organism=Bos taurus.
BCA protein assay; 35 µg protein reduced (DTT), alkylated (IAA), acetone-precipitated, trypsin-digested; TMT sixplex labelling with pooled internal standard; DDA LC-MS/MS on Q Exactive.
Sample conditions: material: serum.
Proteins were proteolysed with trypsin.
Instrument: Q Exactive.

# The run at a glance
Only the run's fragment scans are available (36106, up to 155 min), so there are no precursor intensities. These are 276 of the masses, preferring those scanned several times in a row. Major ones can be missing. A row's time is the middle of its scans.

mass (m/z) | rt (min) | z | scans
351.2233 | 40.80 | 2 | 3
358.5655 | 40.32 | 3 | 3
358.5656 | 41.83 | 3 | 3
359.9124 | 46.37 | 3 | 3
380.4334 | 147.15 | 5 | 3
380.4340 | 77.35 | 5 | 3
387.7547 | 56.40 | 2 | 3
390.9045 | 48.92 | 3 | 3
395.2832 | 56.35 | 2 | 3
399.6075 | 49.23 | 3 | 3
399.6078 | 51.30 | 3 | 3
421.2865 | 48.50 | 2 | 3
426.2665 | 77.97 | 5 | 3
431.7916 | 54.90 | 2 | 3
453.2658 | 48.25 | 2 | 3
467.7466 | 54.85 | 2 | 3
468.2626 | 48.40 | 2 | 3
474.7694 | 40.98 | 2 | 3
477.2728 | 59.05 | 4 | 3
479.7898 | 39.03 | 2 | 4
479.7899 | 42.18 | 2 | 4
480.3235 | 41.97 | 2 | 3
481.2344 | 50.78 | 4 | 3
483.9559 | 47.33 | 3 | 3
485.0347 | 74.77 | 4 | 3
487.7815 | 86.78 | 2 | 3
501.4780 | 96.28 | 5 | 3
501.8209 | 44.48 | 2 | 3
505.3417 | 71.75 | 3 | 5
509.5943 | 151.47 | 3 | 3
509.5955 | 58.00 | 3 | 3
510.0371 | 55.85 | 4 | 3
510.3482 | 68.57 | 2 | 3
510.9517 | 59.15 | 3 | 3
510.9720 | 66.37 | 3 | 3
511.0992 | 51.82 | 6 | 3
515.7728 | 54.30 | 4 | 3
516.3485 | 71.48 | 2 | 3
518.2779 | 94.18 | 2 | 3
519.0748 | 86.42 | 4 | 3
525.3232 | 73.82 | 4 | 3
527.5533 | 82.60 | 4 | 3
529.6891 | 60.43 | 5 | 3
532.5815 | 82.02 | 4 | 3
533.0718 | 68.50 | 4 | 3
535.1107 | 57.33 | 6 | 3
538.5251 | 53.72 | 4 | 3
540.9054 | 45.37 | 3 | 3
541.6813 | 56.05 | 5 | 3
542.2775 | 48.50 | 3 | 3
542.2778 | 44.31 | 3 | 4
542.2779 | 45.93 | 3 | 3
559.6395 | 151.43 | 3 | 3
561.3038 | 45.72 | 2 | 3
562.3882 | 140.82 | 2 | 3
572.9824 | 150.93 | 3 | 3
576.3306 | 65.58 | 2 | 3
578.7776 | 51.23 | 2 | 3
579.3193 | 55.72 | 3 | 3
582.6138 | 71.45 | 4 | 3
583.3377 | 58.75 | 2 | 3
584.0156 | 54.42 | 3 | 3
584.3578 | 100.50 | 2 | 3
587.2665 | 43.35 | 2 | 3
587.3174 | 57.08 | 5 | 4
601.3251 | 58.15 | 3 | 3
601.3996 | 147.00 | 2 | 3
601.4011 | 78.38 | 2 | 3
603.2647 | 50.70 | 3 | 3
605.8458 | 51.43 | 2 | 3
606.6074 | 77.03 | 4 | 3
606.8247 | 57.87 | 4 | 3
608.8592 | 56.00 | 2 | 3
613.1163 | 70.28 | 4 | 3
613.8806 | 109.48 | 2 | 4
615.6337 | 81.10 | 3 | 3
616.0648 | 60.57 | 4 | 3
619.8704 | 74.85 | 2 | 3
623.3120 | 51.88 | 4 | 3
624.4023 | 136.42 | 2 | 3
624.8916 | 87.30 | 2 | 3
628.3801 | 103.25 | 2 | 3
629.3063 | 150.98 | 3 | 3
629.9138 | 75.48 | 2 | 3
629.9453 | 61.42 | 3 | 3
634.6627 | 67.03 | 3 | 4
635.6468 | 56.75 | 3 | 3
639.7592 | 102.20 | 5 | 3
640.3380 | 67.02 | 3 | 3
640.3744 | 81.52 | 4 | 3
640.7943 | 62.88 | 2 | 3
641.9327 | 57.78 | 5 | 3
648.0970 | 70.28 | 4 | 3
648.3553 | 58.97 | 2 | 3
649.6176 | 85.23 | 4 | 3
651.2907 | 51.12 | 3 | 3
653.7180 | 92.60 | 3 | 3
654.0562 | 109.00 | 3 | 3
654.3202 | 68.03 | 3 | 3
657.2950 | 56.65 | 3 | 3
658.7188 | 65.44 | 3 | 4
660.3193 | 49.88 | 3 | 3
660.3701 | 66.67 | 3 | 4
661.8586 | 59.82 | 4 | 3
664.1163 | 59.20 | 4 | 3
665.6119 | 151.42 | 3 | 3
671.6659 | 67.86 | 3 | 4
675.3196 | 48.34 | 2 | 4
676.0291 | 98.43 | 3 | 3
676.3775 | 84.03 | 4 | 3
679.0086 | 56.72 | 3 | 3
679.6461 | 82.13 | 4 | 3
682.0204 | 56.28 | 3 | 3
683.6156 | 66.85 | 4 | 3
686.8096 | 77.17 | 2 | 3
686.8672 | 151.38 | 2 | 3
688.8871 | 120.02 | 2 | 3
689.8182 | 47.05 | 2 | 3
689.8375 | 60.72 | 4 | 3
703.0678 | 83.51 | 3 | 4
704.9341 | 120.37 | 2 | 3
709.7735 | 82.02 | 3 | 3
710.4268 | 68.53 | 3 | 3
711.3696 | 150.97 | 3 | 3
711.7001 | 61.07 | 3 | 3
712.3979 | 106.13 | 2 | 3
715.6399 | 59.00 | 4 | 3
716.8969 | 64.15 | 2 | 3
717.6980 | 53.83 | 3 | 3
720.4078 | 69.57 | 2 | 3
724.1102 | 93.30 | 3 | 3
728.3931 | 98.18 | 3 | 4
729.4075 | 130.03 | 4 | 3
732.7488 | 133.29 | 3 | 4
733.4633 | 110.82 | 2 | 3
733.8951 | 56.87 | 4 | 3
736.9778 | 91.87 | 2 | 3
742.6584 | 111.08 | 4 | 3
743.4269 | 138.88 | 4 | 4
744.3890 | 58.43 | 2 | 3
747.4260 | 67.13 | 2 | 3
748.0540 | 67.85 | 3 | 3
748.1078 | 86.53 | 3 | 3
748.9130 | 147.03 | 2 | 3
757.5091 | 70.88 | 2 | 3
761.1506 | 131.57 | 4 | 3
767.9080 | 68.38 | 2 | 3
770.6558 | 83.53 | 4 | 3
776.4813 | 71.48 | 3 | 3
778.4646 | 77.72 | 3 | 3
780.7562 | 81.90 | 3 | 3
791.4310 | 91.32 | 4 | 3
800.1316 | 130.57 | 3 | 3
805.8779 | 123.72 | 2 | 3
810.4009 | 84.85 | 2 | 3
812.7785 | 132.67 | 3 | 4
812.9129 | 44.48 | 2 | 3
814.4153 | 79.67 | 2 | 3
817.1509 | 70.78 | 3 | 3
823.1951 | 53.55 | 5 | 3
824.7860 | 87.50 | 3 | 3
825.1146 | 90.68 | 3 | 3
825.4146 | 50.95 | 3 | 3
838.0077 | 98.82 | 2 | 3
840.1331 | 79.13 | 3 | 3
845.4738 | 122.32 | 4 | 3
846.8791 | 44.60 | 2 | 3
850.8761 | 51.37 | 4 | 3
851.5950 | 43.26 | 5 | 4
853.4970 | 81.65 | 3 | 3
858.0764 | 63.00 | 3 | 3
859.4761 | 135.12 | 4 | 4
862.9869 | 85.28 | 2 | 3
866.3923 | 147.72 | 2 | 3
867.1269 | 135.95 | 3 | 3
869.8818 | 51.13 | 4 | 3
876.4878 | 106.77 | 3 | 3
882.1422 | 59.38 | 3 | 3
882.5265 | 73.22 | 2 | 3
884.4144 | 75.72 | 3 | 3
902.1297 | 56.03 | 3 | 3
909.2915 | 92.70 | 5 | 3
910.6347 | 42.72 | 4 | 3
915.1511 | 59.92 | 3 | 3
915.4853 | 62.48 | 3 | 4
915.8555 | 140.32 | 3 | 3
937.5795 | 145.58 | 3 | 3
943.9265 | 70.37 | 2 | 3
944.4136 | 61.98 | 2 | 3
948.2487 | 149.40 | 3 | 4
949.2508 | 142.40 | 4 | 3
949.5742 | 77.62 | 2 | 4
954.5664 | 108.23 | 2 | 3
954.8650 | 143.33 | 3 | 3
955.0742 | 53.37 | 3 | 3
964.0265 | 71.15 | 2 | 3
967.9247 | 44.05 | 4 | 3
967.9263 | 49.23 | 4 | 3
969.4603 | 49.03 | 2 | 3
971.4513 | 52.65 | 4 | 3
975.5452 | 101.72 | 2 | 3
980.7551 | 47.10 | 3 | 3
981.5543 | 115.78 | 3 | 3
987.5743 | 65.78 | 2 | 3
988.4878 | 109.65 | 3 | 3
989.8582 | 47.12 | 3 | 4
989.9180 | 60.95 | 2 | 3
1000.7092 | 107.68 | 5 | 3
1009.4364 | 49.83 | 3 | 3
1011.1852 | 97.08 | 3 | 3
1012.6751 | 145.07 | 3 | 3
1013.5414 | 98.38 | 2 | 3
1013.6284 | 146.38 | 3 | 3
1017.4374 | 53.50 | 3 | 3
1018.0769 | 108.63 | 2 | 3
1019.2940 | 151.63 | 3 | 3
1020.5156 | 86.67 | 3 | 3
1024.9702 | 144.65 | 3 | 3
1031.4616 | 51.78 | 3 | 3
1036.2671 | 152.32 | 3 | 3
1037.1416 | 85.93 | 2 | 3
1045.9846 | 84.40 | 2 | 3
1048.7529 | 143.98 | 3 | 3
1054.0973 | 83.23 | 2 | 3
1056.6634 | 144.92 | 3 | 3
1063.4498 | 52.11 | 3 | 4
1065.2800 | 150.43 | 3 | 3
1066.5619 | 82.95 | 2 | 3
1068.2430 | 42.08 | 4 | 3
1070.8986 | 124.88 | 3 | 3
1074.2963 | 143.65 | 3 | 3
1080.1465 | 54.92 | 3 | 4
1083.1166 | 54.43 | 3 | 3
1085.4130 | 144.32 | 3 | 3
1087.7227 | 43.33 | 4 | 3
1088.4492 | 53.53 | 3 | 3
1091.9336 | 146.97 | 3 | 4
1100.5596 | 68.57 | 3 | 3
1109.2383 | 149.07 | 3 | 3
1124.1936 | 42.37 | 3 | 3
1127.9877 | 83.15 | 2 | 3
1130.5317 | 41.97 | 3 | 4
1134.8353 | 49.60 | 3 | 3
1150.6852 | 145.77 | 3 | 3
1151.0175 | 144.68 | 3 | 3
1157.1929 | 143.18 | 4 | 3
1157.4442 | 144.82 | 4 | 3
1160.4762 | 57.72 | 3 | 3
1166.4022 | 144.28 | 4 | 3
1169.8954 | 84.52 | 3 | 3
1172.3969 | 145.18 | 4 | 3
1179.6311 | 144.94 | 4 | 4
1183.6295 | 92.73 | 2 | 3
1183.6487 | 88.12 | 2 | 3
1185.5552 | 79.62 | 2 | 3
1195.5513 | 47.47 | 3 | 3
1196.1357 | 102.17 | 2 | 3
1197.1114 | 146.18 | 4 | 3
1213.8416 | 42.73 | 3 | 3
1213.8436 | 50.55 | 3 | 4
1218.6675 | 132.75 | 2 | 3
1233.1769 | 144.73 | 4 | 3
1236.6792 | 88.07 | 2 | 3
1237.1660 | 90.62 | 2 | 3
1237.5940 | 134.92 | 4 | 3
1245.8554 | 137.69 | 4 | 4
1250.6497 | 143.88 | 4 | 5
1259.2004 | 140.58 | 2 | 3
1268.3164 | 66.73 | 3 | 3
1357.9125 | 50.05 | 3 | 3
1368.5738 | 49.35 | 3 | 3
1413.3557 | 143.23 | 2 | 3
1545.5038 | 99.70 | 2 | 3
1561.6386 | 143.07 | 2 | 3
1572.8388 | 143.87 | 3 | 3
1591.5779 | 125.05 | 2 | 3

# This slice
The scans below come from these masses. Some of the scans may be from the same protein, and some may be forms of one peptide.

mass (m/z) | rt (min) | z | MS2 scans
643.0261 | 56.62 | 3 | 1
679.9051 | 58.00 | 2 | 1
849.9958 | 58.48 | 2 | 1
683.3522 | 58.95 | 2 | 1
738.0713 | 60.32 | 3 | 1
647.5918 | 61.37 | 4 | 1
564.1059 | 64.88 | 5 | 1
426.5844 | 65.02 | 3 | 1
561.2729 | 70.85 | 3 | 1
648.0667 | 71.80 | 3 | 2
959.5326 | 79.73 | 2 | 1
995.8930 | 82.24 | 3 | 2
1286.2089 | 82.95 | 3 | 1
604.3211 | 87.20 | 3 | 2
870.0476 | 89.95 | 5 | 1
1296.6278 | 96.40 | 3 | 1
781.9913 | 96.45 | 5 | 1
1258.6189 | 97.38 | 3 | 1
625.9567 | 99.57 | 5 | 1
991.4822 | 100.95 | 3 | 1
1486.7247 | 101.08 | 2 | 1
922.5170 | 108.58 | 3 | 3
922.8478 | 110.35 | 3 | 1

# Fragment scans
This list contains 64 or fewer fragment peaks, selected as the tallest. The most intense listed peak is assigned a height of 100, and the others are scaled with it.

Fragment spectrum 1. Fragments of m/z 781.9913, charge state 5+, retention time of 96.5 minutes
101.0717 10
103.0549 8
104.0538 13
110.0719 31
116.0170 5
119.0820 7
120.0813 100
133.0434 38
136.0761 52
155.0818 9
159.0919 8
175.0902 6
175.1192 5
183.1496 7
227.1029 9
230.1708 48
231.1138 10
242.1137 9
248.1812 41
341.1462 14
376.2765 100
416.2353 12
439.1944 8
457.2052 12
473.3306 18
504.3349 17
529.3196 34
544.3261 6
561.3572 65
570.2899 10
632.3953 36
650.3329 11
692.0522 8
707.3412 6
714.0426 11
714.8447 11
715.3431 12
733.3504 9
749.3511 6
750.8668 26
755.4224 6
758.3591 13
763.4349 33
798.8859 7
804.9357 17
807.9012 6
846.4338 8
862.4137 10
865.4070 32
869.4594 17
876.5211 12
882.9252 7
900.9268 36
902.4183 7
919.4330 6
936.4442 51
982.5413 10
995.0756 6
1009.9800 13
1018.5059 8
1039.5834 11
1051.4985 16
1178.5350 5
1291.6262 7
Leading candidate: [+229.1629]-EFGSPDGVC[+57.0215]LHSVDAAFTC[+57.0215]P[+15.9949]GSSQLYIMAGQK[+229.1629] as its M+2 isotope
Reliability: strong, 90%
Close rivals: none close
From: Hemopexin (HPX, Q3SZV7)
Peaks accounted for: 101.0717 (imm. Q) | 104.0538 (imm. M) | 110.0719 (imm. H) | 120.0813 (imm. F) | 133.0434 (imm. C(cam)) | 136.0761 (imm. Y) | 230.1708 (tag ion) | 242.1137 (int. GSP) | 376.2765 (y1) | 439.1944 (int. HSVD) | 504.3349 (y2) | 544.3261 (y3-NH3) | 561.3572 (y3) | 632.3953 (y4) | 650.3329 (b4) | 714.8447 (b11 2+) | 715.3431 (b11 2+ isotope) | 749.3511 (b12-H2O 2+) | 758.3591 (b12 2+) | 763.4349 (y5) | 798.8859 (b13-H2O 2+) | 807.9012 (b13 2+) | 862.4137 (b6) | 865.4070 (b14 2+) | 876.5211 (y6) | 900.9268 (b15 2+) | 919.4330 (b7) | 936.4442 (b16 2+) | 1009.9800 (b17 2+) | 1018.5059 (b8) | 1039.5834 (y7) | 1051.4985 (b18-H2O 2+) | 1178.5350 (b9) | 1291.6262 (b10)

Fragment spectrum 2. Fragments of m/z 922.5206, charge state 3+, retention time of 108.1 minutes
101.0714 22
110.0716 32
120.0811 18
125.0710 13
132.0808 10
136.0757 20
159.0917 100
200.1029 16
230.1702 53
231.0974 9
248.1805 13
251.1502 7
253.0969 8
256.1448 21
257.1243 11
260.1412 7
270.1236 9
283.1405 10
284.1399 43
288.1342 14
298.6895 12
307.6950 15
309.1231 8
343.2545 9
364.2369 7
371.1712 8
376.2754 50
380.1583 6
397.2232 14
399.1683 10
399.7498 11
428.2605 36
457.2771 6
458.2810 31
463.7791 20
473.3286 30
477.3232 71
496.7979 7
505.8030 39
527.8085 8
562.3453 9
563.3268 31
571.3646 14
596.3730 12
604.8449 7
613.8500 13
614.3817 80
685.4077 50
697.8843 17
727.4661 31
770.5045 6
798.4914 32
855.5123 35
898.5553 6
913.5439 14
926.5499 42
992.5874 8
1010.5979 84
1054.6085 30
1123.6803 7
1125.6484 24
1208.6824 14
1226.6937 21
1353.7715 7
Leading candidate: [+229.1629]-LDLNLGAQATWTELPWLHTK[+229.1629]
Reliability: very strong, 99%
Close rivals: none close
From: Hemopexin (HPX, Q3SZV7)
Peaks accounted for: 101.0714 (imm. Q) | 110.0716 (imm. H) | 159.0917 (imm. W) | 200.1029 (int. AQ) | 230.1702 (tag ion) | 231.0974 (int. TE) | 251.1502 (int. LH) | 256.1448 (int. PW-CO) | 257.1243 (int. GAQ) | 260.1412 (int. TW-CO) | 270.1236 (int. TW-H2O) | 284.1399 (int. PW) | 288.1342 (int. TW) | 298.6895 (y3-H2O 2+) | 307.6950 (y3 2+) | 343.2545 (b1) | 364.2369 (y4 2+) | 376.2754 (y1) | 397.2232 (int. LPW) | 457.2771 (y5 2+) | 458.2810 (b2) | 477.3232 (y2) | 496.7979 (y6-H2O 2+) | 505.8030 (y6 2+) | 562.3453 (y7 2+) | 571.3646 (b3) | 596.3730 (y3-H2O) | 614.3817 (y3) | 685.4077 (b4) | 727.4661 (y4) | 798.4914 (b5) | 855.5123 (b6) | 898.5553 (a7) | 913.5439 (y5) | 926.5499 (b7) | 992.5874 (y6-H2O) | 1010.5979 (y6) | 1054.6085 (b8) | 1123.6803 (y7) | 1125.6484 (b9) | 1208.6824 (b10-H2O) | 1226.6937 (b10) | 1353.7715 (y9)

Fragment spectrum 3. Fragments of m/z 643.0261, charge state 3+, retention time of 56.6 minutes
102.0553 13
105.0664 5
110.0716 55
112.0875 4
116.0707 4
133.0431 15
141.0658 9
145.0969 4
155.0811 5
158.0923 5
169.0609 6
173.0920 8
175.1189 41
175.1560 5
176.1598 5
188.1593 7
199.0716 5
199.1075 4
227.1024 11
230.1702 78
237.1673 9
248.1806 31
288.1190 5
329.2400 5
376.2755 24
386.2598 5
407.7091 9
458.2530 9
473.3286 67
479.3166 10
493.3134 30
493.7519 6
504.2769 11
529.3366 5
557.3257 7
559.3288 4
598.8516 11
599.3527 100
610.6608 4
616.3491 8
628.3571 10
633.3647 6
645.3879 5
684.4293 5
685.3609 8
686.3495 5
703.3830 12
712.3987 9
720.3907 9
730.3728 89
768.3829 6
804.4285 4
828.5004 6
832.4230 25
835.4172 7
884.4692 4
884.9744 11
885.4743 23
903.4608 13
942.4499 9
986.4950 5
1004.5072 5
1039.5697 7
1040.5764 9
Leading candidate: [+229.1629]-GGNVAK[+229.1629]PDPEVTER
Reliability: very strong, 99%
Close rivals: none close
From: Hemopexin (HPX, Q3SZV7)
Peaks accounted for: 102.0553 (imm. E) | 112.0875 (imm. R-NH3) | 158.0923 (y1-NH3) | 175.1189 (y1) | 230.1702 (tag ion) | 458.2530 (b3) | 493.3134 (b6 2+) | 504.2769 (y4) | 557.3257 (b4) | 599.3527 (b8 2+) | 628.3571 (b5) | 712.3987 (b10 2+) | 730.3728 (y6) | 942.4499 (y8)

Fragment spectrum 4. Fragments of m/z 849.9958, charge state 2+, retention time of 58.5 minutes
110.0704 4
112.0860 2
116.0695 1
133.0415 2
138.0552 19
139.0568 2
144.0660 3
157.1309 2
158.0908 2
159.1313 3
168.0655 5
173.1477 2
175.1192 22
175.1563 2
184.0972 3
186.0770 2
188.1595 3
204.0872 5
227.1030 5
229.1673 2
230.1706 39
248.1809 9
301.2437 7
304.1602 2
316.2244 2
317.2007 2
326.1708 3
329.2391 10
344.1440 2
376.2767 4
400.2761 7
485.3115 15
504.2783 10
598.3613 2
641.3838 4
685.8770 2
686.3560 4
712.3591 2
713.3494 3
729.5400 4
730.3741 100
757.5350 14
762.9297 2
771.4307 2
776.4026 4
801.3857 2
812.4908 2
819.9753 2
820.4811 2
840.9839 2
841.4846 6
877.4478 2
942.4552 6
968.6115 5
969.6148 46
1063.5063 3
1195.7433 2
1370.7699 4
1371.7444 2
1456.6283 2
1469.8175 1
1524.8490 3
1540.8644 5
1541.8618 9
Compared with scan 3, this peptide measures about 228.08 Da lighter. Recurring here: scan 3's y1, y4, y6 and y8. Moved by the same mass, divided by the ion's charge: that scan's b4 to 329.2391 (b1 here), b5 to 400.2761 (b2 here), b8 2+ to 485.3115 (b5 2+ here), b10 2+ to 598.3613 (b7 2+ here).
Leading candidate: [+229.1629]-VAK[+229.1629]PDPEVTER
Reliability: very strong, 99%
Close rivals: none close
From: Hemopexin (HPX, Q3SZV7)
Peaks accounted for: 112.0860 (imm. R-NH3) | 158.0908 (y1-NH3) | 175.1192 (y1) | 227.1030 (int. PE) | 230.1706 (tag ion) | 301.2437 (a1) | 304.1602 (y2) | 326.1708 (int. PEV) | 329.2391 (b1) | 400.2761 (b2) | 485.3115 (b5 2+) | 504.2783 (y4) | 598.3613 (b7 2+) | 641.3838 (int. AK[+229.1629]PD) | 685.8770 (y10 2+) | 712.3591 (y6-H2O) | 713.3494 (y6-NH3) | 729.5400 (a3) | 730.3741 (y6) | 757.5350 (b3) | 840.9839 (precursor-H2O 2+) | 841.4846 (precursor-NH3 2+) | 942.4552 (y8) | 969.6148 (b5)

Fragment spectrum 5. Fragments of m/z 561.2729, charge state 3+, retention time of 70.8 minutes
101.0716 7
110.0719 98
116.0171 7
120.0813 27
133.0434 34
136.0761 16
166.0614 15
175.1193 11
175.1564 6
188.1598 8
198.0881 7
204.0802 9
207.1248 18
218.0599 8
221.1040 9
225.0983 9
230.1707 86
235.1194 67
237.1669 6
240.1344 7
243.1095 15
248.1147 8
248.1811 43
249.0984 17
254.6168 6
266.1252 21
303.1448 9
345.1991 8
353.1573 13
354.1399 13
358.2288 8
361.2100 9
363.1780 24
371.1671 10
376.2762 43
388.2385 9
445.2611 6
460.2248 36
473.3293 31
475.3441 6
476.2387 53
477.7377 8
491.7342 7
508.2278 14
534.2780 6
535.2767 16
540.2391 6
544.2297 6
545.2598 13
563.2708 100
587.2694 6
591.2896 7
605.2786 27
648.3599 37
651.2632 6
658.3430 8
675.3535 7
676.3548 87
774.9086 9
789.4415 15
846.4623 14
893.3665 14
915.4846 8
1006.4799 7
Leading candidate: [+229.1629]-MN[+0.9840]SLLGC[+57.0215]APHQHS
Reliability: very strong, 99%
Close rivals: none close
From: Hemopexin (HPX, Q3SZV7)
Peaks accounted for: 101.0716 (imm. Q) | 110.0719 (imm. H) | 133.0434 (imm. C(cam)) | 207.1248 (int. PH-CO) | 218.0599 (int. GC[+57.0215]) | 225.0983 (y2-H2O) | 230.1707 (tag ion) | 235.1194 (int. PH) | 243.1095 (y2) | 254.6168 (y4 2+) | 266.1252 (int. HQ) | 303.1448 (y5 2+) | 353.1573 (y3-H2O) | 354.1399 (y3-NH3) | 361.2100 (b1) | 363.1780 (int. PHQ) | 371.1671 (y3) | 476.2387 (b2) | 508.2278 (y4) | 535.2767 (a3) | 545.2598 (b3-H2O) | 563.2708 (b3) | 587.2694 (y5-H2O) | 605.2786 (y5) | 648.3599 (a4) | 658.3430 (b4-H2O) | 676.3548 (b4) | 789.4415 (b5) | 846.4623 (b6) | 893.3665 (y8) | 1006.4799 (b7)

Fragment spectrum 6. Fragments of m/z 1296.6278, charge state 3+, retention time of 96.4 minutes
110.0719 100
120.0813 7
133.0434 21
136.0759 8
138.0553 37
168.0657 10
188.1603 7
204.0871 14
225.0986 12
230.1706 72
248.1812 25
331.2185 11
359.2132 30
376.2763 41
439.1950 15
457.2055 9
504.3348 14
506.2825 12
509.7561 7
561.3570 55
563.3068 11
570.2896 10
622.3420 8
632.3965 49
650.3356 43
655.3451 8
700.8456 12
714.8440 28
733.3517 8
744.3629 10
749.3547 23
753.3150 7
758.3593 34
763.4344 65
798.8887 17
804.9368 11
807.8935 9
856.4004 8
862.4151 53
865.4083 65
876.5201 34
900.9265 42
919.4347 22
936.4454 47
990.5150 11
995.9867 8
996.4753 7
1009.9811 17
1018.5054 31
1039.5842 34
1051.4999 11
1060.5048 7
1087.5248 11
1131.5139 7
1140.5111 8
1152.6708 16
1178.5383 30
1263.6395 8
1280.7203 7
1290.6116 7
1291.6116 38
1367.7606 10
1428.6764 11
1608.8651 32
Leading candidate: [+229.1629]-EFGSPDGVC[+57.0215]LHSVDAAFTC[+57.0215]PGSSQLYIMAGQK[+229.1629]
Reliability: very strong, 99%
Close rivals: none close
From: Hemopexin (HPX, Q3SZV7)
Peaks accounted for: 110.0719 (imm. H) | 120.0813 (imm. F) | 133.0434 (imm. C(cam)) | 136.0759 (imm. Y) | 225.0986 (int. HS) | 230.1706 (tag ion) | 331.2185 (a1) | 359.2132 (b1) | 376.2763 (y1) | 439.1950 (int. HSVD) | 457.2055 (int. PGSSQ) | 504.3348 (y2) | 506.2825 (b2) | 561.3570 (y3) | 563.3068 (b3) | 570.2896 (int. PGSSQL) | 622.3420 (a4) | 632.3965 (y4) | 650.3356 (b4) | 714.8440 (b11 2+) | 749.3547 (b12-H2O 2+) | 758.3593 (b12 2+) | 763.4344 (y5) | 798.8887 (b13-H2O 2+) | 804.9368 (y13 2+) | 807.8935 (b13 2+) | 856.4004 (b14-H2O 2+) | 862.4151 (b6) | 865.4083 (b14 2+) | 876.5201 (y6) | 900.9265 (b15 2+) | 919.4347 (b7) | 936.4454 (b16 2+) | 990.5150 (a8) | 1009.9811 (b17 2+) | 1018.5054 (b8) | 1039.5842 (y7) | 1051.4999 (b18-H2O 2+) | 1060.5048 (b18 2+) | 1131.5139 (b19-H2O 2+) | 1140.5111 (b19 2+) | 1152.6708 (y8) | 1178.5383 (b9) | 1280.7203 (y9) | 1291.6116 (b10) | 1367.7606 (y10) | 1428.6764 (b11) | 1608.8651 (y13)

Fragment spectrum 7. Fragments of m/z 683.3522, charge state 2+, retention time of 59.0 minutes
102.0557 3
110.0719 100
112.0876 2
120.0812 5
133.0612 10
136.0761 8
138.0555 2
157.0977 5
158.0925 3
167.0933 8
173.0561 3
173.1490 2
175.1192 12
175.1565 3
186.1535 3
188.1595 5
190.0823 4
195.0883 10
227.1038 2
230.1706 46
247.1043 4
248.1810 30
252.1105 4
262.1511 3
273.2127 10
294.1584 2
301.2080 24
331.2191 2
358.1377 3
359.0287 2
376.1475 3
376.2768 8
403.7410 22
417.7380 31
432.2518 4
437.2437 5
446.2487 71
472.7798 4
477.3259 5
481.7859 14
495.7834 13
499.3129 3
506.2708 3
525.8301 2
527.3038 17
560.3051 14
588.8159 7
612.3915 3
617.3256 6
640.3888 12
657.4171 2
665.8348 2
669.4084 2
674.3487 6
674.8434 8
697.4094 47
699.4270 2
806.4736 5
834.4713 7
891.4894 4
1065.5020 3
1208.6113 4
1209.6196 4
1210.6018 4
Leading candidate: [+229.1629]-APELGHGVEGGN
Reliability: very strong, 99%
Close rivals: none close
From: Hemopexin (HPX, Q3SZV7)
Peaks accounted for: 102.0557 (imm. E) | 110.0719 (imm. H) | 133.0612 (y1) | 157.0977 (int. GV) | 167.0933 (int. GH-CO) | 173.0561 (y2-NH3) | 190.0823 (y2) | 195.0883 (int. GH) | 227.1038 (int. PE) | 230.1706 (tag ion) | 247.1043 (y3) | 252.1105 (int. GHG) | 273.2127 (a1) | 294.1584 (int. HGV) | 301.2080 (b1) | 358.1377 (y4-H2O) | 376.1475 (y4) | 417.7380 (b6 2+) | 437.2437 (b7-H2O 2+) | 446.2487 (b7 2+) | 495.7834 (b8 2+) | 499.3129 (a3) | 527.3038 (b3) | 560.3051 (b9 2+) | 588.8159 (b10 2+) | 612.3915 (a4) | 617.3256 (b11 2+) | 640.3888 (b4) | 674.3487 (precursor-H2O 2+) | 674.8434 (precursor-NH3 2+) | 697.4094 (b5) | 806.4736 (a6) | 834.4713 (b6) | 891.4894 (b7) | 1065.5020 (y11)

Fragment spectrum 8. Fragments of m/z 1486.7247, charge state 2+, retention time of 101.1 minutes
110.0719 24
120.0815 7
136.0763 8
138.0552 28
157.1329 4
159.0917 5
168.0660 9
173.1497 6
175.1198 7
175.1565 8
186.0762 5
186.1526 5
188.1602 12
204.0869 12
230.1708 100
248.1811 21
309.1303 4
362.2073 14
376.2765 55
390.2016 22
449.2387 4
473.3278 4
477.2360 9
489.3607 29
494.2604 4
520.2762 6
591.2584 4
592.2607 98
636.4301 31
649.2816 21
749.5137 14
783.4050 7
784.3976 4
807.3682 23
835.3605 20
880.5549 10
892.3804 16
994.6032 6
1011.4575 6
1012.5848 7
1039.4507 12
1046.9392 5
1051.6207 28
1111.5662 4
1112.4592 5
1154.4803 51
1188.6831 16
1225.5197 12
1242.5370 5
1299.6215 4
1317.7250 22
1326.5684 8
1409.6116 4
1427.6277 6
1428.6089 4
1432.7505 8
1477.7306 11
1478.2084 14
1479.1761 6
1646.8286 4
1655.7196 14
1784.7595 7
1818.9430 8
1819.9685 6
Leading candidate: [+229.1629]-C[+57.0215]SDGWGFDATTLDEHGNMLFLK[+229.1629]
Reliability: very strong, 99%
Close rivals: none close
From: Hemopexin (HPX, Q3SZV7)
Peaks accounted for: 110.0719 (imm. H) | 120.0815 (imm. F) | 159.0917 (imm. W) | 230.1708 (tag ion) | 309.1303 (int. HGN) | 362.2073 (a1) | 376.2765 (y1) | 390.2016 (b1) | 449.2387 (a2) | 477.2360 (b2) | 489.3607 (y2) | 592.2607 (b3) | 636.4301 (y3) | 649.2816 (b4) | 749.5137 (y4) | 807.3682 (a5) | 835.3605 (b5) | 880.5549 (y5) | 892.3804 (b6) | 994.6032 (y6) | 1011.4575 (a7) | 1039.4507 (b7) | 1046.9392 (b17 2+) | 1051.6207 (y7) | 1112.4592 (b18 2+) | 1154.4803 (b8) | 1188.6831 (y8) | 1225.5197 (b9) | 1242.5370 (b20 2+) | 1317.7250 (y9) | 1326.5684 (b10) | 1409.6116 (b11-H2O) | 1427.6277 (b11) | 1432.7505 (y10) | 1477.7306 (precursor-H2O 2+) | 1478.2084 (precursor-NH3 2+) | 1655.7196 (b13) | 1784.7595 (b14) | 1818.9430 (y14)

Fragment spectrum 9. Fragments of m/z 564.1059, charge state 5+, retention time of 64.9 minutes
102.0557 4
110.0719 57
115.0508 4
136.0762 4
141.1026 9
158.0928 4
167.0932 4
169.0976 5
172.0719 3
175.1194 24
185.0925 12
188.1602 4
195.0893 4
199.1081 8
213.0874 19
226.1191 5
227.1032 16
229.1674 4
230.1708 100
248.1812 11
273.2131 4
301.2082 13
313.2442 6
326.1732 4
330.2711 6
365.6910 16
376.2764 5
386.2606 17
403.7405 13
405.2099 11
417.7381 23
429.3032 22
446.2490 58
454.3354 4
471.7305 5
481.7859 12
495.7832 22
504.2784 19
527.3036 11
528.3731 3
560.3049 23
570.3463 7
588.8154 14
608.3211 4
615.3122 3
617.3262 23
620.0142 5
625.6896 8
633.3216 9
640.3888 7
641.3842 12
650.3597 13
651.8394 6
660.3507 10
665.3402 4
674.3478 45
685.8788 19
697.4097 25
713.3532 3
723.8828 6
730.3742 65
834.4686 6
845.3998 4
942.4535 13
Relative to scan 3, the neutral mass is about 889.44 Da heavier. Shared peaks include scan 3's y1, y4, y6 and y8.
Leading candidate: [+229.1629]-APELGHGVEGGNVAK[+229.1629]PDPEVTER
Reliability: very strong, 99%
Close rivals: none close
From: Hemopexin (HPX, Q3SZV7)
Peaks accounted for: 102.0557 (imm. E) | 110.0719 (imm. H) | 115.0508 (int. GG) | 158.0928 (y1-NH3) | 167.0932 (int. GH-CO) | 172.0719 (int. GN) | 175.1194 (y1) | 185.0925 (int. PD-CO) | 195.0893 (int. GH) | 199.1081 (int. PE-CO) | 213.0874 (int. PD) | 227.1032 (int. PE) | 230.1708 (tag ion) | 273.2131 (a1) | 301.2082 (b1) | 326.1732 (int. PEV) | 365.6910 (y6 2+) | 405.2099 (y3) | 417.7381 (b6 2+) | 429.3032 (int. AK[+229.1629]) | 446.2490 (b7 2+) | 471.7305 (y8 2+) | 495.7832 (b8 2+) | 504.2784 (y4) | 527.3036 (b3) | 528.3731 (int. VAK[+229.1629]) | 560.3049 (b9 2+) | 570.3463 (int. K[+229.1629]PD) | 588.8154 (b10 2+) | 608.3211 (b11-H2O 2+) | 615.3122 (y5-H2O) | 617.3262 (b11 2+) | 625.6896 (b15 3+) | 633.3216 (y5) | 640.3888 (b4) | 641.3842 (int. AK[+229.1629]PD) | 650.3597 (y9 2+) | 665.3402 (b12-H2O 2+) | 674.3478 (b12 2+) | 685.8788 (y10 2+) | 697.4097 (b5) | 713.3532 (y6-NH3) | 723.8828 (b13 2+) | 730.3742 (y6) | 834.4686 (b6) | 845.3998 (y7) | 942.4535 (y8)

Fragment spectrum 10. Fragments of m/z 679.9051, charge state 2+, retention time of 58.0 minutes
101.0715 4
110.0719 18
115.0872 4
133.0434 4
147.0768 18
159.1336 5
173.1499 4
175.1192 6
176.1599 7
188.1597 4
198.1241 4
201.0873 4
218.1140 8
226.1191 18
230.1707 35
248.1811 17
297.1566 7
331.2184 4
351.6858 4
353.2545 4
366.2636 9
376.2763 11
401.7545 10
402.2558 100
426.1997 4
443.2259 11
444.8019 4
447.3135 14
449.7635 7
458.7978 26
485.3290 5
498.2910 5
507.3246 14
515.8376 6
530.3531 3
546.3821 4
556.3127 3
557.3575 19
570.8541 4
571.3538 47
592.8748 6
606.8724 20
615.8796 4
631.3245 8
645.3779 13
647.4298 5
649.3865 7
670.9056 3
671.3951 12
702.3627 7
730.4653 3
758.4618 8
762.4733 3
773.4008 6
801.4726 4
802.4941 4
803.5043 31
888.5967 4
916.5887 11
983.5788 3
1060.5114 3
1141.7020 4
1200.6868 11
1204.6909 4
Leading candidate: [+229.1629]-TK[+229.1629]DLPQAQ
Reliability: very strong, 99%
Close rivals: none close
From: Hemopexin (HPX, Q3SZV7)
Peaks accounted for: 101.0715 (imm. Q) | 147.0768 (y1) | 201.0873 (y2-NH3) | 218.1140 (y2) | 230.1707 (tag ion) | 297.1566 (int. PQA) | 331.2184 (b1) | 426.1997 (y4-NH3) | 443.2259 (y4) | 458.7978 (b4 2+) | 507.3246 (b5 2+) | 556.3127 (y5) | 571.3538 (b6 2+) | 606.8724 (b7 2+) | 670.9056 (precursor-H2O 2+) | 671.3951 (precursor-NH3 2+) | 803.5043 (b3) | 888.5967 (a4) | 916.5887 (b4) | 1141.7020 (b6)

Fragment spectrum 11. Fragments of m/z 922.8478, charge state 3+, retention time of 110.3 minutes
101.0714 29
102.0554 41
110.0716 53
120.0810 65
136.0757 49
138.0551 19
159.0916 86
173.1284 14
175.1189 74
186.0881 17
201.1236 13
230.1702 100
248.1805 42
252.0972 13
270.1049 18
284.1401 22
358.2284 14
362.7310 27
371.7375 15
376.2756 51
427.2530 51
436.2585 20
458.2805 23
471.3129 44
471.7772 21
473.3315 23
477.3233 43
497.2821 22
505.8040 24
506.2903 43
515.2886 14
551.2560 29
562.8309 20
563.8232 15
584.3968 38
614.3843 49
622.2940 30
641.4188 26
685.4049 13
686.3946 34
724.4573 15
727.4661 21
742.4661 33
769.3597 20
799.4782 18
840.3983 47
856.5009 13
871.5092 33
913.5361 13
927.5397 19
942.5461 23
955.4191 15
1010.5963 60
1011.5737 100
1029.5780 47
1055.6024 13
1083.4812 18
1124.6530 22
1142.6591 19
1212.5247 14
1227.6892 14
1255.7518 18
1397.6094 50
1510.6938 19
Against scan 2, this peptide measures about 0.98 Da heavier. Recurring here: that scan's b2, y1, y2, y3, y4, y5, y6 and y6 2+. Moved by the same mass: scan 2's b4 to 686.3946, b5 to 799.4782, b6 to 856.5009, b7 to 927.5397, b8 to 1055.6024.
Leading candidate: [+229.1629]-LDLN[+0.9840]LGAQATWTELPWLHTK[+229.1629]
Reliability: strong, 95%
Close rivals: none close
From: Hemopexin (HPX, Q3SZV7)
Peaks accounted for: 101.0714 (imm. Q) | 102.0554 (imm. E) | 110.0716 (imm. H) | 159.0916 (imm. W) | 230.1702 (tag ion) | 376.2756 (y1) | 458.2805 (b2) | 477.3233 (y2) | 497.2821 (y6-NH3 2+) | 505.8040 (y6 2+) | 614.3843 (y3) | 686.3946 (b4) | 727.4661 (y4) | 799.4782 (b5) | 856.5009 (b6) | 913.5361 (y5) | 927.5397 (b7) | 1010.5963 (y6) | 1055.6024 (b8) | 1227.6892 (b10)

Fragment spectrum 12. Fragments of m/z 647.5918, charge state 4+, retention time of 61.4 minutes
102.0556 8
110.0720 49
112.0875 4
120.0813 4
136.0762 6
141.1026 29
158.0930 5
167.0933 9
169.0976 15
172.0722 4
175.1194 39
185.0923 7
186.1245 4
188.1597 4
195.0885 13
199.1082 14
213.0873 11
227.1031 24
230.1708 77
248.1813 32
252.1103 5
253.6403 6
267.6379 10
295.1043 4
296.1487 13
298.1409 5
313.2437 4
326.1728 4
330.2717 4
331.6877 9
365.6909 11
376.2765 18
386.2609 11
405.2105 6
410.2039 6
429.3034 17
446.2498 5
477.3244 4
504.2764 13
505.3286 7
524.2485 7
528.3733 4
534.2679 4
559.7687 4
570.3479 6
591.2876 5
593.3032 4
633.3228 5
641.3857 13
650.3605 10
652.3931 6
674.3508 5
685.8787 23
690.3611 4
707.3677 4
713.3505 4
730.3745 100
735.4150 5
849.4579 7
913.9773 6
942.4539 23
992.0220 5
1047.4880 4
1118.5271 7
Compared with scan 9, the neutral mass is about 229.16 Da lighter. The peaks in common include scan 9's y3, y4, y5, y6, y6 2+, y8, y9 2+ and y10 2+. Shifted by that mass, divided by the ion's charge: that scan's b3 to 298.1409, b12 2+ to 559.7687.
Leading candidate: APELGHGVEGGNVAK[+229.1629]PDPEVTER
Reliability: very strong, 99%
Close rivals: none close
From: Hemopexin (HPX, Q3SZV7)
Peaks accounted for: 102.0556 (imm. E) | 110.0720 (imm. H) | 112.0875 (imm. R-NH3) | 141.1026 (a2) | 158.0930 (y1-NH3) | 167.0933 (int. GH-CO) | 169.0976 (b2) | 172.0722 (int. GN) | 175.1194 (y1) | 185.0923 (int. PD-CO) | 195.0885 (int. GH) | 199.1082 (int. PE-CO) | 213.0873 (int. PD) | 227.1031 (int. PE) | 230.1708 (tag ion) | 252.1103 (int. GHG) | 298.1409 (b3) | 326.1728 (int. PEV) | 365.6909 (y6 2+) | 405.2105 (y3) | 429.3034 (int. AK[+229.1629]) | 504.2764 (y4) | 528.3733 (int. VAK[+229.1629]) | 534.2679 (int. PELGH) | 559.7687 (b12 2+) | 570.3479 (int. K[+229.1629]PD) | 591.2876 (int. PELGHG) | 633.3228 (y5) | 641.3857 (int. AK[+229.1629]PD) | 650.3605 (y9 2+) | 685.8787 (y10 2+) | 707.3677 (y18 3+) | 713.3505 (y6-NH3) | 730.3745 (y6) | 735.4150 (y11 2+) | 849.4579 (y14 2+) | 913.9773 (y15 2+) | 942.4539 (y8) | 992.0220 (y17 2+) | 1118.5271 (b12)

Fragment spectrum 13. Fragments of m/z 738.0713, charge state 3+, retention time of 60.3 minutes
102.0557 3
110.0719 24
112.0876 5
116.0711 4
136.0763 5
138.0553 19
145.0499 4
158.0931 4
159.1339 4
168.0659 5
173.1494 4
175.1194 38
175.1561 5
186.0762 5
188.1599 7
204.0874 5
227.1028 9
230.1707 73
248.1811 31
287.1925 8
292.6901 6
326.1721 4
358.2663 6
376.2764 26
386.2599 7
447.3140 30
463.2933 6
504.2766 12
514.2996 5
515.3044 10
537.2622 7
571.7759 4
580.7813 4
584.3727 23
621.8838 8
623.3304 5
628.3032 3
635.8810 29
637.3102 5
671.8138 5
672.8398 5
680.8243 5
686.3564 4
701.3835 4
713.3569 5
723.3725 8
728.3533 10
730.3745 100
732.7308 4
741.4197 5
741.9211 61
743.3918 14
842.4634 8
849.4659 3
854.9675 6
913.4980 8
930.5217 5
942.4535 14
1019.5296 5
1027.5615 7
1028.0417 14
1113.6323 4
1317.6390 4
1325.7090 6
Compared with scan 3, this peptide measures about 285.14 Da heavier. The peaks in common include scan 3's y1, y4, y6 and y8. Shifted by that mass, divided by the ion's charge: that scan's b3 to 743.3918 (b6 here), b4 to 842.4634 (b7 here), b5 to 913.4980 (b8 here), b6 2+ to 635.8810 (b9 2+ here), b8 2+ to 741.9211 (b11 2+ here).
Leading candidate: [+229.1629]-GVEGGNVAK[+229.1629]PDPEVTER
Reliability: very strong, 99%
Close rivals: none close
From: Hemopexin (HPX, Q3SZV7)
Peaks accounted for: 102.0557 (imm. E) | 112.0876 (imm. R-NH3) | 158.0931 (y1-NH3) | 175.1194 (y1) | 227.1028 (int. PE) | 230.1707 (tag ion) | 287.1925 (b1) | 326.1721 (int. PEV) | 358.2663 (a2) | 386.2599 (b2) | 504.2766 (y4) | 515.3044 (b3) | 635.8810 (b9 2+) | 730.3745 (y6) | 741.9211 (b11 2+) | 743.3918 (b6) | 842.4634 (b7) | 849.4659 (y14 2+) | 854.9675 (b13 2+) | 913.4980 (b8) | 942.4535 (y8)

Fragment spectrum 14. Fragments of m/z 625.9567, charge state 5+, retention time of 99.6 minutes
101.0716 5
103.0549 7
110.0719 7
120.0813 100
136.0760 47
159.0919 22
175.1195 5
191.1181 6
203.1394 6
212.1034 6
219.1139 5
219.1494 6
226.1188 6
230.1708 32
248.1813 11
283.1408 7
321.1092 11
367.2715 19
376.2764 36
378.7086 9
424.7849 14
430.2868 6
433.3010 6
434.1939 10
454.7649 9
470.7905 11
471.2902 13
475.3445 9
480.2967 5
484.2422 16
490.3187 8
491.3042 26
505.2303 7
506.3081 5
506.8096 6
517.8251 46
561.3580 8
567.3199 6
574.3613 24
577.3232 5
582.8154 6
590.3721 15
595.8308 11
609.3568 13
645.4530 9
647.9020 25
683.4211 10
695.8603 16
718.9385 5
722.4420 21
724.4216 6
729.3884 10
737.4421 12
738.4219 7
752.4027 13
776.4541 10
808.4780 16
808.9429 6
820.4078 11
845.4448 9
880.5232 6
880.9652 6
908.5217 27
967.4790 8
Leading candidate: [+229.1629]-IEHLWPQGPSTVDAAFLWDK[+229.1629]K[+229.1629]
Reliability: very strong, 99%
Close rivals: none close
From: Hemopexin (HPX, Q3SZV7)
Peaks accounted for: 101.0716 (imm. Q) | 110.0719 (imm. H) | 120.0813 (imm. F) | 159.0919 (imm. W) | 191.1181 (int. AF-CO) | 219.1139 (int. AF) | 226.1188 (int. PQ) | 230.1708 (tag ion) | 283.1408 (int. PQG) | 367.2715 (y2 2+) | 376.2764 (y1) | 424.7849 (y3 2+) | 454.7649 (b5 2+) | 517.8251 (y4 2+) | 567.3199 (b7 2+) | 574.3613 (y5 2+) | 595.8308 (b8 2+) | 609.3568 (b3) | 647.9020 (y6 2+) | 683.4211 (y7 2+) | 718.9385 (y8 2+) | 722.4420 (b4) | 729.3884 (b11-H2O 2+) | 776.4541 (y9 2+) | 845.4448 (b13 2+) | 880.5232 (a5) | 880.9652 (b14 2+) | 908.5217 (b5)

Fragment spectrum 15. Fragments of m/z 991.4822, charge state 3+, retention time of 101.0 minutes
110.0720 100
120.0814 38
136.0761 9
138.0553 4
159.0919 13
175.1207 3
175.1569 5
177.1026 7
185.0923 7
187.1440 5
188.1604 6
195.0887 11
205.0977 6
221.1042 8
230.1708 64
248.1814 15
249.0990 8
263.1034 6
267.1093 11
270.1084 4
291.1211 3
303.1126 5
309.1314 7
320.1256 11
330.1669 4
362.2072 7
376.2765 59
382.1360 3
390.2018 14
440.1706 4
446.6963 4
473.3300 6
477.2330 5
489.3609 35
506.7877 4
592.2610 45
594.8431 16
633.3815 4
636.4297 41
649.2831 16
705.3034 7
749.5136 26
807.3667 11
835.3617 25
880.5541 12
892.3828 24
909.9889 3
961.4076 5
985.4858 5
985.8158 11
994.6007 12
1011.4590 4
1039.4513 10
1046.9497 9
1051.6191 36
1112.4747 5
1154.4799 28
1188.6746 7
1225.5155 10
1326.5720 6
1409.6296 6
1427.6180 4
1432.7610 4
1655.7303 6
The same neutral mass as scan 8, in a different charge state and at about the same time. The peaks in common include scan 8's y2, y3, y4, y5, y6, y7, y8 and y10.
Leading candidate: [+229.1629]-C[+57.0215]SDGWGFDATTLDEHGNMLFLK[+229.1629]
Reliability: very strong, 99%
Close rivals: none close
From: Hemopexin (HPX, Q3SZV7)
Peaks accounted for: 110.0720 (imm. H) | 120.0814 (imm. F) | 159.0919 (imm. W) | 177.1026 (int. GF-CO) | 195.0887 (int. HG) | 205.0977 (int. GF) | 230.1708 (tag ion) | 249.0990 (int. EH-H2O) | 263.1034 (int. FD) | 267.1093 (int. EH) | 303.1126 (int. GNM) | 309.1314 (int. HGN) | 320.1256 (int. GFD) | 330.1669 (int. TLD) | 362.2072 (a1) | 376.2765 (y1) | 382.1360 (int. DEH) | 390.2018 (b1) | 440.1706 (int. HGNM) | 477.2330 (b2) | 489.3609 (y2) | 592.2610 (b3) | 594.8431 (y8 2+) | 636.4297 (y3) | 649.2831 (b4) | 749.5136 (y4) | 807.3667 (a5) | 835.3617 (b5) | 880.5541 (y5) | 892.3828 (b6) | 909.9889 (y14 2+) | 985.4858 (precursor-H2O 3+) | 985.8158 (precursor-NH3 3+) | 994.6007 (y6) | 1011.4590 (a7) | 1039.4513 (b7) | 1046.9497 (b17 2+) | 1051.6191 (y7) | 1112.4747 (b18 2+) | 1154.4799 (b8) | 1188.6746 (y8) | 1225.5155 (b9) | 1326.5720 (b10) | 1427.6180 (b11) | 1432.7610 (y10) | 1655.7303 (b13)

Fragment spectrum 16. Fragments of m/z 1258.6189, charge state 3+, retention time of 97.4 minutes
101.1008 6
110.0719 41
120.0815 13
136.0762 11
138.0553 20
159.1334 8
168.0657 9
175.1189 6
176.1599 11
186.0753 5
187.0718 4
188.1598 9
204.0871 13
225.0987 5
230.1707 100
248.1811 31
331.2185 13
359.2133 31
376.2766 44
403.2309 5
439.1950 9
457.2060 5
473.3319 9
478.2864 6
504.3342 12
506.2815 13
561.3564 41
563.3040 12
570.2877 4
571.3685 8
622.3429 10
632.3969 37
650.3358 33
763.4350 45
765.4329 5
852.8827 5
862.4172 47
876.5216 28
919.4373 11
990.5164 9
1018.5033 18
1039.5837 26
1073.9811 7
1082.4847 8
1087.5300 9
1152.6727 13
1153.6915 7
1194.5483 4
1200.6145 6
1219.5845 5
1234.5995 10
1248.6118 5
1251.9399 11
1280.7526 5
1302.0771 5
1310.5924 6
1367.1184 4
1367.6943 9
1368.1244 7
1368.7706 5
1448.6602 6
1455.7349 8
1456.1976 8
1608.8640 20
Compared with scan 6, the neutral mass is about 114.03 Da lighter. Recurring here: that scan's y2, y3, y4, y5, y6, y7, y8 and y13.
Leading candidate: [+229.1629]-EFGSPDGVCLHSVDAAFTCPGSSQLYIMAGQK[+229.1629]
Reliability: very strong, 99%
Close rivals: none close
From: Hemopexin (HPX, Q3SZV7)
Peaks accounted for: 110.0719 (imm. H) | 120.0815 (imm. F) | 136.0762 (imm. Y) | 187.0718 (int. DA) | 225.0987 (int. HS) | 230.1707 (tag ion) | 331.2185 (a1) | 359.2133 (b1) | 376.2766 (y1) | 439.1950 (int. HSVD) | 457.2060 (int. PGSSQ) | 478.2864 (a2) | 504.3342 (y2) | 506.2815 (b2) | 561.3564 (y3) | 563.3040 (b3) | 570.2877 (int. PGSSQL) | 622.3429 (a4) | 632.3969 (y4) | 650.3358 (b4) | 763.4350 (y5) | 862.4172 (b6) | 876.5216 (y6) | 919.4373 (b7) | 990.5164 (a8) | 1018.5033 (b8) | 1039.5837 (y7) | 1152.6727 (y8) | 1234.5995 (b10) | 1608.8640 (y13)

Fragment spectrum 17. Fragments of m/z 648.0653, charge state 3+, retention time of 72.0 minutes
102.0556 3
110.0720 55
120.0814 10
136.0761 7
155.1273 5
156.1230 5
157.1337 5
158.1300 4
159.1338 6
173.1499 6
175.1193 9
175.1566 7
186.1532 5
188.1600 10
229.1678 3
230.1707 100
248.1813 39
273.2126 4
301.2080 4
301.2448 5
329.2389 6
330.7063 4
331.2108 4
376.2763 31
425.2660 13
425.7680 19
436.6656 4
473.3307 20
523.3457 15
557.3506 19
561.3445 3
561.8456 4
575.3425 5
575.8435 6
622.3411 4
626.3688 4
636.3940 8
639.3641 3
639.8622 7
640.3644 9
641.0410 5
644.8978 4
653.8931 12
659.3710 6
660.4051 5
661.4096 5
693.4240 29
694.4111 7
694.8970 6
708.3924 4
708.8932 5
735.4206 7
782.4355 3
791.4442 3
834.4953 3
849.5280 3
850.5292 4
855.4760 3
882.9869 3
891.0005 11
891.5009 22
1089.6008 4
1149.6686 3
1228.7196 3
Leading candidate: [+229.1629]-AGYTLVK[+229.1629]DYPK[+229.1629]
Reliability: strong, 90%
Close rivals: none close
From: Hemopexin (HPX, Q3SZV7)
Peaks accounted for: 136.0761 (imm. Y) | 230.1707 (tag ion) | 273.2126 (a1) | 301.2080 (b1) | 376.2763 (y1) | 473.3307 (y2) | 622.3411 (b4) | 636.3940 (y3) | 653.8931 (b8 2+) | 735.4206 (b5) | 834.4953 (b6)

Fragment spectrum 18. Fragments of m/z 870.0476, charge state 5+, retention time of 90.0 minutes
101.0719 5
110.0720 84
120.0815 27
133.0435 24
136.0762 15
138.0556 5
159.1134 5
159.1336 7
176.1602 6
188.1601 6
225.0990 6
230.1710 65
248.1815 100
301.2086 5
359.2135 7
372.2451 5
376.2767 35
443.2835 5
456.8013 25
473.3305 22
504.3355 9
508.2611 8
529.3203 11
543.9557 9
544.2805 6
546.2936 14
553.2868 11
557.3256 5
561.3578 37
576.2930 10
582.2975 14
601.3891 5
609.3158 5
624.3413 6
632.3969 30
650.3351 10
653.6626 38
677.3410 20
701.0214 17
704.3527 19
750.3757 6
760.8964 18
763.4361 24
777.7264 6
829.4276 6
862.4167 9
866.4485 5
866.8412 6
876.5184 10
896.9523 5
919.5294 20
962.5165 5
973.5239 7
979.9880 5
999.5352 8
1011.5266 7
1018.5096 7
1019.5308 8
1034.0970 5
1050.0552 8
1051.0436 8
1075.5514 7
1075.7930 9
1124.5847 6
Leading candidate: [+229.1629]-EFGSPDGVC[+57.0215]LHSVDAAFTC[+57.0215]PGSSQLYIMAGQK[+229.1629]LWR as its M+3 isotope
Reliability: very weak, 30%
Close rivals: another sequence or form (moderate, 70%)
From: Hemopexin (HPX, Q3SZV7), if the peptide is right
Peaks accounted for: 101.0719 (imm. Q) | 110.0720 (imm. H) | 120.0815 (imm. F) | 133.0435 (imm. C(cam)) | 136.0762 (imm. Y) | 230.1710 (tag ion) | 359.2135 (b1) | 650.3351 (b4) | 862.4167 (b6) | 1018.5096 (b8)

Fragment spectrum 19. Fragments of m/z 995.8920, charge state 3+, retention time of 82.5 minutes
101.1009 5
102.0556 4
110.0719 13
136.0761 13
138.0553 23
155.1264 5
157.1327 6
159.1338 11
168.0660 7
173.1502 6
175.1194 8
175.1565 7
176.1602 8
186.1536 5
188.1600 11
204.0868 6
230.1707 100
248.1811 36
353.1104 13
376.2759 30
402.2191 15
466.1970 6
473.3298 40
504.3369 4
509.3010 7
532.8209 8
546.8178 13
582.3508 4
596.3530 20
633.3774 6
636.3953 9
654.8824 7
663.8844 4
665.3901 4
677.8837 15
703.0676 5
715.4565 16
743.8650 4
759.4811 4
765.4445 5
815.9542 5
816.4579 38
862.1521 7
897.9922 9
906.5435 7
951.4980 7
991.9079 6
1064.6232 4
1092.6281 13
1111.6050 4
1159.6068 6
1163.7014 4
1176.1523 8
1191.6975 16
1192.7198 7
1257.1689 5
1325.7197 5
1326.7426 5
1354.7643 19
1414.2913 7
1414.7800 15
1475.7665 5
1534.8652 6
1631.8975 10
Leading candidate: [+229.1629]-GDK[+229.1629]FWVYPPEK[+229.1629]GEEYPK[+229.1629]
Reliability: very strong, 99%
Close rivals: none close
From: Hemopexin (HPX, Q3SZV7)
Peaks accounted for: 102.0556 (imm. E) | 136.0761 (imm. Y) | 230.1707 (tag ion) | 376.2759 (y1) | 402.2191 (b2) | 473.3298 (y2) | 546.8178 (b5 2+) | 596.3530 (b6 2+) | 636.3953 (y3) | 654.8824 (y7 2+) | 677.8837 (b7 2+) | 759.4811 (b3) | 765.4445 (y4) | 816.4579 (y10 2+) | 862.1521 (y15 3+) | 897.9922 (y11 2+) | 906.5435 (b4) | 951.4980 (y6) | 1092.6281 (b5) | 1163.7014 (a6) | 1191.6975 (b6) | 1257.1689 (b15 2+) | 1354.7643 (b7) | 1534.8652 (y9) | 1631.8975 (y10)

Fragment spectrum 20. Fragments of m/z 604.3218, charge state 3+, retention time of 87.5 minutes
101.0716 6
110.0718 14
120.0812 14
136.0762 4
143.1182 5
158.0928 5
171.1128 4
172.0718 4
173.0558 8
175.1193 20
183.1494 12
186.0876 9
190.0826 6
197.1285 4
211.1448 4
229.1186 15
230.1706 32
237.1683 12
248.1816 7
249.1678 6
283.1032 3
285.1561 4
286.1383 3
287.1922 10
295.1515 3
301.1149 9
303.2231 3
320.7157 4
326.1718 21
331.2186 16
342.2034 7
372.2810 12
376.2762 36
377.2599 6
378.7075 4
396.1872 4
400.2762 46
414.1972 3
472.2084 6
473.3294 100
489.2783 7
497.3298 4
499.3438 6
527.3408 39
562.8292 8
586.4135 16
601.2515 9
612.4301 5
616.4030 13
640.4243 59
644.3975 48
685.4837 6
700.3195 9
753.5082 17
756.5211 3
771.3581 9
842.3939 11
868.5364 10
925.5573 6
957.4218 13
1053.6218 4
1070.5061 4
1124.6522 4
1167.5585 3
Leading candidate: [+229.1629]-GIPFPLDAAVEC[+57.0215]HR
Reliability: very strong, 99%
Close rivals: none close
From: Hemopexin (HPX, Q3SZV7)
Peaks accounted for: 110.0718 (imm. H) | 120.0812 (imm. F) | 158.0928 (y1-NH3) | 175.1193 (y1) | 230.1706 (tag ion) | 287.1922 (b1) | 295.1515 (y2-NH3) | 326.1718 (int. PLD) | 372.2810 (a2) | 400.2762 (b2) | 472.2084 (y3) | 497.3298 (b3) | 601.2515 (y4) | 616.4030 (a4) | 644.3975 (b4) | 700.3195 (y5) | 771.3581 (y6) | 842.3939 (y7) | 957.4218 (y8) | 1070.5061 (y9) | 1167.5585 (y10)

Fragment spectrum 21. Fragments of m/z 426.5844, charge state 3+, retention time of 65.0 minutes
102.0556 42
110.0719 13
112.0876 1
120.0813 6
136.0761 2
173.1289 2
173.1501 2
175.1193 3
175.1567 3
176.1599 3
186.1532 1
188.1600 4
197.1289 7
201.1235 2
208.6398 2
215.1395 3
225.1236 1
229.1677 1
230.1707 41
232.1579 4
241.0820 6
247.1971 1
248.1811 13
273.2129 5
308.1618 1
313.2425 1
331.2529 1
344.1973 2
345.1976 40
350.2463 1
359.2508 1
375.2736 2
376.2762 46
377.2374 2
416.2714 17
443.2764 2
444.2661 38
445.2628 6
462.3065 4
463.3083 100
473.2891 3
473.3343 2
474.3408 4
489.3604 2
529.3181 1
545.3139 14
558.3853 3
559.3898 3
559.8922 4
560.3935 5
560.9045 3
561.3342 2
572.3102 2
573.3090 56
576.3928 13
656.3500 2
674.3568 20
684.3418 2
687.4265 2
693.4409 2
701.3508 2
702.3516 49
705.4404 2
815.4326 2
Leading candidate: [+229.1629]-DVEELSK[+229.1629]
Reliability: very strong, 99%
Close rivals: none close
From: Hemopexin (HPX, Q3SZV7)
Peaks accounted for: 102.0556 (imm. E) | 173.1289 (int. LS-CO) | 201.1235 (int. LS) | 230.1707 (tag ion) | 232.1579 (y2 2+) | 345.1976 (b1) | 359.2508 (y1-NH3) | 376.2762 (y1) | 416.2714 (a2) | 444.2661 (b2) | 463.3083 (y2) | 545.3139 (a3) | 558.3853 (y3-H2O) | 573.3090 (b3) | 576.3928 (y3) | 674.3568 (a4) | 684.3418 (b4-H2O) | 687.4265 (y4-H2O) | 702.3516 (b4) | 705.4404 (y4) | 815.4326 (b5)

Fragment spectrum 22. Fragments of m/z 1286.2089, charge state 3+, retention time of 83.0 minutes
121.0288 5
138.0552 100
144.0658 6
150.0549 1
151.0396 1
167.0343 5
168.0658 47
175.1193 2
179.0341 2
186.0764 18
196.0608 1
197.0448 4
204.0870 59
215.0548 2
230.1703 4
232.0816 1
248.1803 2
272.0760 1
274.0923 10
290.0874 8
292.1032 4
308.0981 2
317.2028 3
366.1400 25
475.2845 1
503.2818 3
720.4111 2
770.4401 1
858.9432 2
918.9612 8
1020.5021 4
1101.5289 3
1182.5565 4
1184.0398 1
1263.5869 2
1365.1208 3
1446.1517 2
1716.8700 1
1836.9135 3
Leading candidate: [+229.1629]-SWPAVGN[+2220.7674]C[+57.0215]SSAIR as its M+2 isotope
Reliability: strong, 90%
Close rivals: none close
From: Hemopexin (HPX, Q3SZV7)
Peaks accounted for: 138.0552 (HexNAc fragment oxonium) | 144.0658 (HexNAc fragment oxonium) | 168.0658 (HexNAc-2H2O oxonium) | 175.1193 (y1) | 186.0764 (HexNAc-H2O oxonium) | 204.0870 (HexNAc oxonium) | 230.1703 (tag ion) | 274.0923 (NeuAc-H2O oxonium) | 290.0874 (NeuGc-H2O oxonium) | 292.1032 (NeuAc oxonium) | 308.0981 (NeuGc oxonium) | 317.2028 (b1) | 366.1400 (HexHexNAc oxonium) | 475.2845 (a2) | 503.2818 (b2) | 770.4401 (b5) | 918.9612 (Y1 2+) | 1020.5021 (Y2 2+) | 1101.5289 (b8) | 1182.5565 (Y4 2+) | 1263.5869 (Y5 2+) | 1836.9135 (Y1)

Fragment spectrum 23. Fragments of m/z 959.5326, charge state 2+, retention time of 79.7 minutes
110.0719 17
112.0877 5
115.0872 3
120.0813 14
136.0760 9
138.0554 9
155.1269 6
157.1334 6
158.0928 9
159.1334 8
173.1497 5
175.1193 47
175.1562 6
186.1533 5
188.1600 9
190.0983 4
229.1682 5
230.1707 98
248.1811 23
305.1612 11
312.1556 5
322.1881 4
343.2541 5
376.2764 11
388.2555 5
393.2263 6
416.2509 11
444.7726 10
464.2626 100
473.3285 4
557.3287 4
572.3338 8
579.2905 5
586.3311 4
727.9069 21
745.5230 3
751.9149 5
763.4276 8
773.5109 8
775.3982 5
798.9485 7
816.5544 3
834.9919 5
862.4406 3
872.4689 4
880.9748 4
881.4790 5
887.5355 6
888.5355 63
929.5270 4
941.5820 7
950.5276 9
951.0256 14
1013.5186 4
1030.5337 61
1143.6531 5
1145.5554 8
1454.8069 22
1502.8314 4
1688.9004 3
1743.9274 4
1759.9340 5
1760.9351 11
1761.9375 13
Leading candidate: [+229.1629]-WK[+229.1629]DAPSPVDAAFR
Reliability: very strong, 99%
Close rivals: none close
From: Hemopexin (HPX, Q3SZV7)
Peaks accounted for: 112.0877 (imm. R-NH3) | 120.0813 (imm. F) | 158.0928 (y1-NH3) | 175.1193 (y1) | 230.1707 (tag ion) | 305.1612 (y2-NH3) | 312.1556 (int. PVD) | 322.1881 (y2) | 388.2555 (a1) | 393.2263 (y3) | 416.2509 (b1) | 464.2626 (y4) | 572.3338 (b6 2+) | 579.2905 (y5) | 727.9069 (b9 2+) | 745.5230 (a2) | 751.9149 (y12 2+) | 763.4276 (b10 2+) | 773.5109 (b2) | 798.9485 (b11 2+) | 862.4406 (y8) | 872.4689 (b12 2+) | 888.5355 (b3) | 950.5276 (precursor-H2O 2+) | 951.0256 (precursor-NH3 2+) | 1013.5186 (y10-NH3) | 1030.5337 (y10) | 1143.6531 (b6) | 1145.5554 (y11) | 1454.8069 (b9) | 1502.8314 (y12)

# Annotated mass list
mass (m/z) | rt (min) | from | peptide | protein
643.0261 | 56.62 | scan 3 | [+229.1629]-GGNVAK[+229.1629]PDPEVTER | HPX
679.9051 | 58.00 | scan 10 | [+229.1629]-TK[+229.1629]DLPQAQ | HPX
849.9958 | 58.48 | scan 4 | [+229.1629]-VAK[+229.1629]PDPEVTER | HPX
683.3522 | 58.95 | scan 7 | [+229.1629]-APELGHGVEGGN | HPX
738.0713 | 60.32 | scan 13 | [+229.1629]-GVEGGNVAK[+229.1629]PDPEVTER | HPX
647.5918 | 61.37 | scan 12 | APELGHGVEGGNVAK[+229.1629]PDPEVTER | HPX
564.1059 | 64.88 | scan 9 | [+229.1629]-APELGHGVEGGNVAK[+229.1629]PDPEVTER | HPX
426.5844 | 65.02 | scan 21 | [+229.1629]-DVEELSK[+229.1629] | HPX
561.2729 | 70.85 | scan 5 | [+229.1629]-MN[+0.9840]SLLGC[+57.0215]APHQHS | HPX
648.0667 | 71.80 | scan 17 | [+229.1629]-AGYTLVK[+229.1629]DYPK[+229.1629] | HPX
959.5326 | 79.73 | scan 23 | [+229.1629]-WK[+229.1629]DAPSPVDAAFR | HPX
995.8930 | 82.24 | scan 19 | [+229.1629]-GDK[+229.1629]FWVYPPEK[+229.1629]GEEYPK[+229.1629] | HPX
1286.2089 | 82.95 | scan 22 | [+229.1629]-SWPAVGN[+2220.7674]C[+57.0215]SSAIR as its M+2 isotope | HPX
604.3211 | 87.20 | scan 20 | [+229.1629]-GIPFPLDAAVEC[+57.0215]HR | HPX
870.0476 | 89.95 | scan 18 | [+229.1629]-EFGSPDGVC[+57.0215]LHSVDAAFTC[+57.0215]PGSSQLYIMAGQK[+229.1629]LWR as its M+3 isotope (only a guess) | HPX, if the peptide is right
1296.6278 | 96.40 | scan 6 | [+229.1629]-EFGSPDGVC[+57.0215]LHSVDAAFTC[+57.0215]PGSSQLYIMAGQK[+229.1629] | HPX
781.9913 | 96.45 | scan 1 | [+229.1629]-EFGSPDGVC[+57.0215]LHSVDAAFTC[+57.0215]P[+15.9949]GSSQLYIMAGQK[+229.1629] as its M+2 isotope | HPX
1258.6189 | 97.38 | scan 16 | [+229.1629]-EFGSPDGVCLHSVDAAFTCPGSSQLYIMAGQK[+229.1629] | HPX
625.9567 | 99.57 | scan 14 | [+229.1629]-IEHLWPQGPSTVDAAFLWDK[+229.1629]K[+229.1629] | HPX
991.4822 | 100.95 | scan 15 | [+229.1629]-C[+57.0215]SDGWGFDATTLDEHGNMLFLK[+229.1629] | HPX
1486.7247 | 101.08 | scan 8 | [+229.1629]-C[+57.0215]SDGWGFDATTLDEHGNMLFLK[+229.1629] | HPX
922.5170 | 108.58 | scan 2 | [+229.1629]-LDLNLGAQATWTELPWLHTK[+229.1629] | HPX
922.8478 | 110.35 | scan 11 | [+229.1629]-LDLN[+0.9840]LGAQATWTELPWLHTK[+229.1629] | HPX

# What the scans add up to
- Scans 1, 2, 3, 4, 5, 6, 7, 8, 9, 10, 11, 12, 13, 14, 15, 16, 17, 19, 20, 21, 22 and 23: 17 peptides of Hemopexin (HPX, Q3SZV7). These scans cover residues 29-73, 92-104, 115-131, 139-152, 182-194, 290-310, 326-336, 341-372, 376-395, 431-445 and 447-459 of its 459 residues. Scan 18 may belong here too.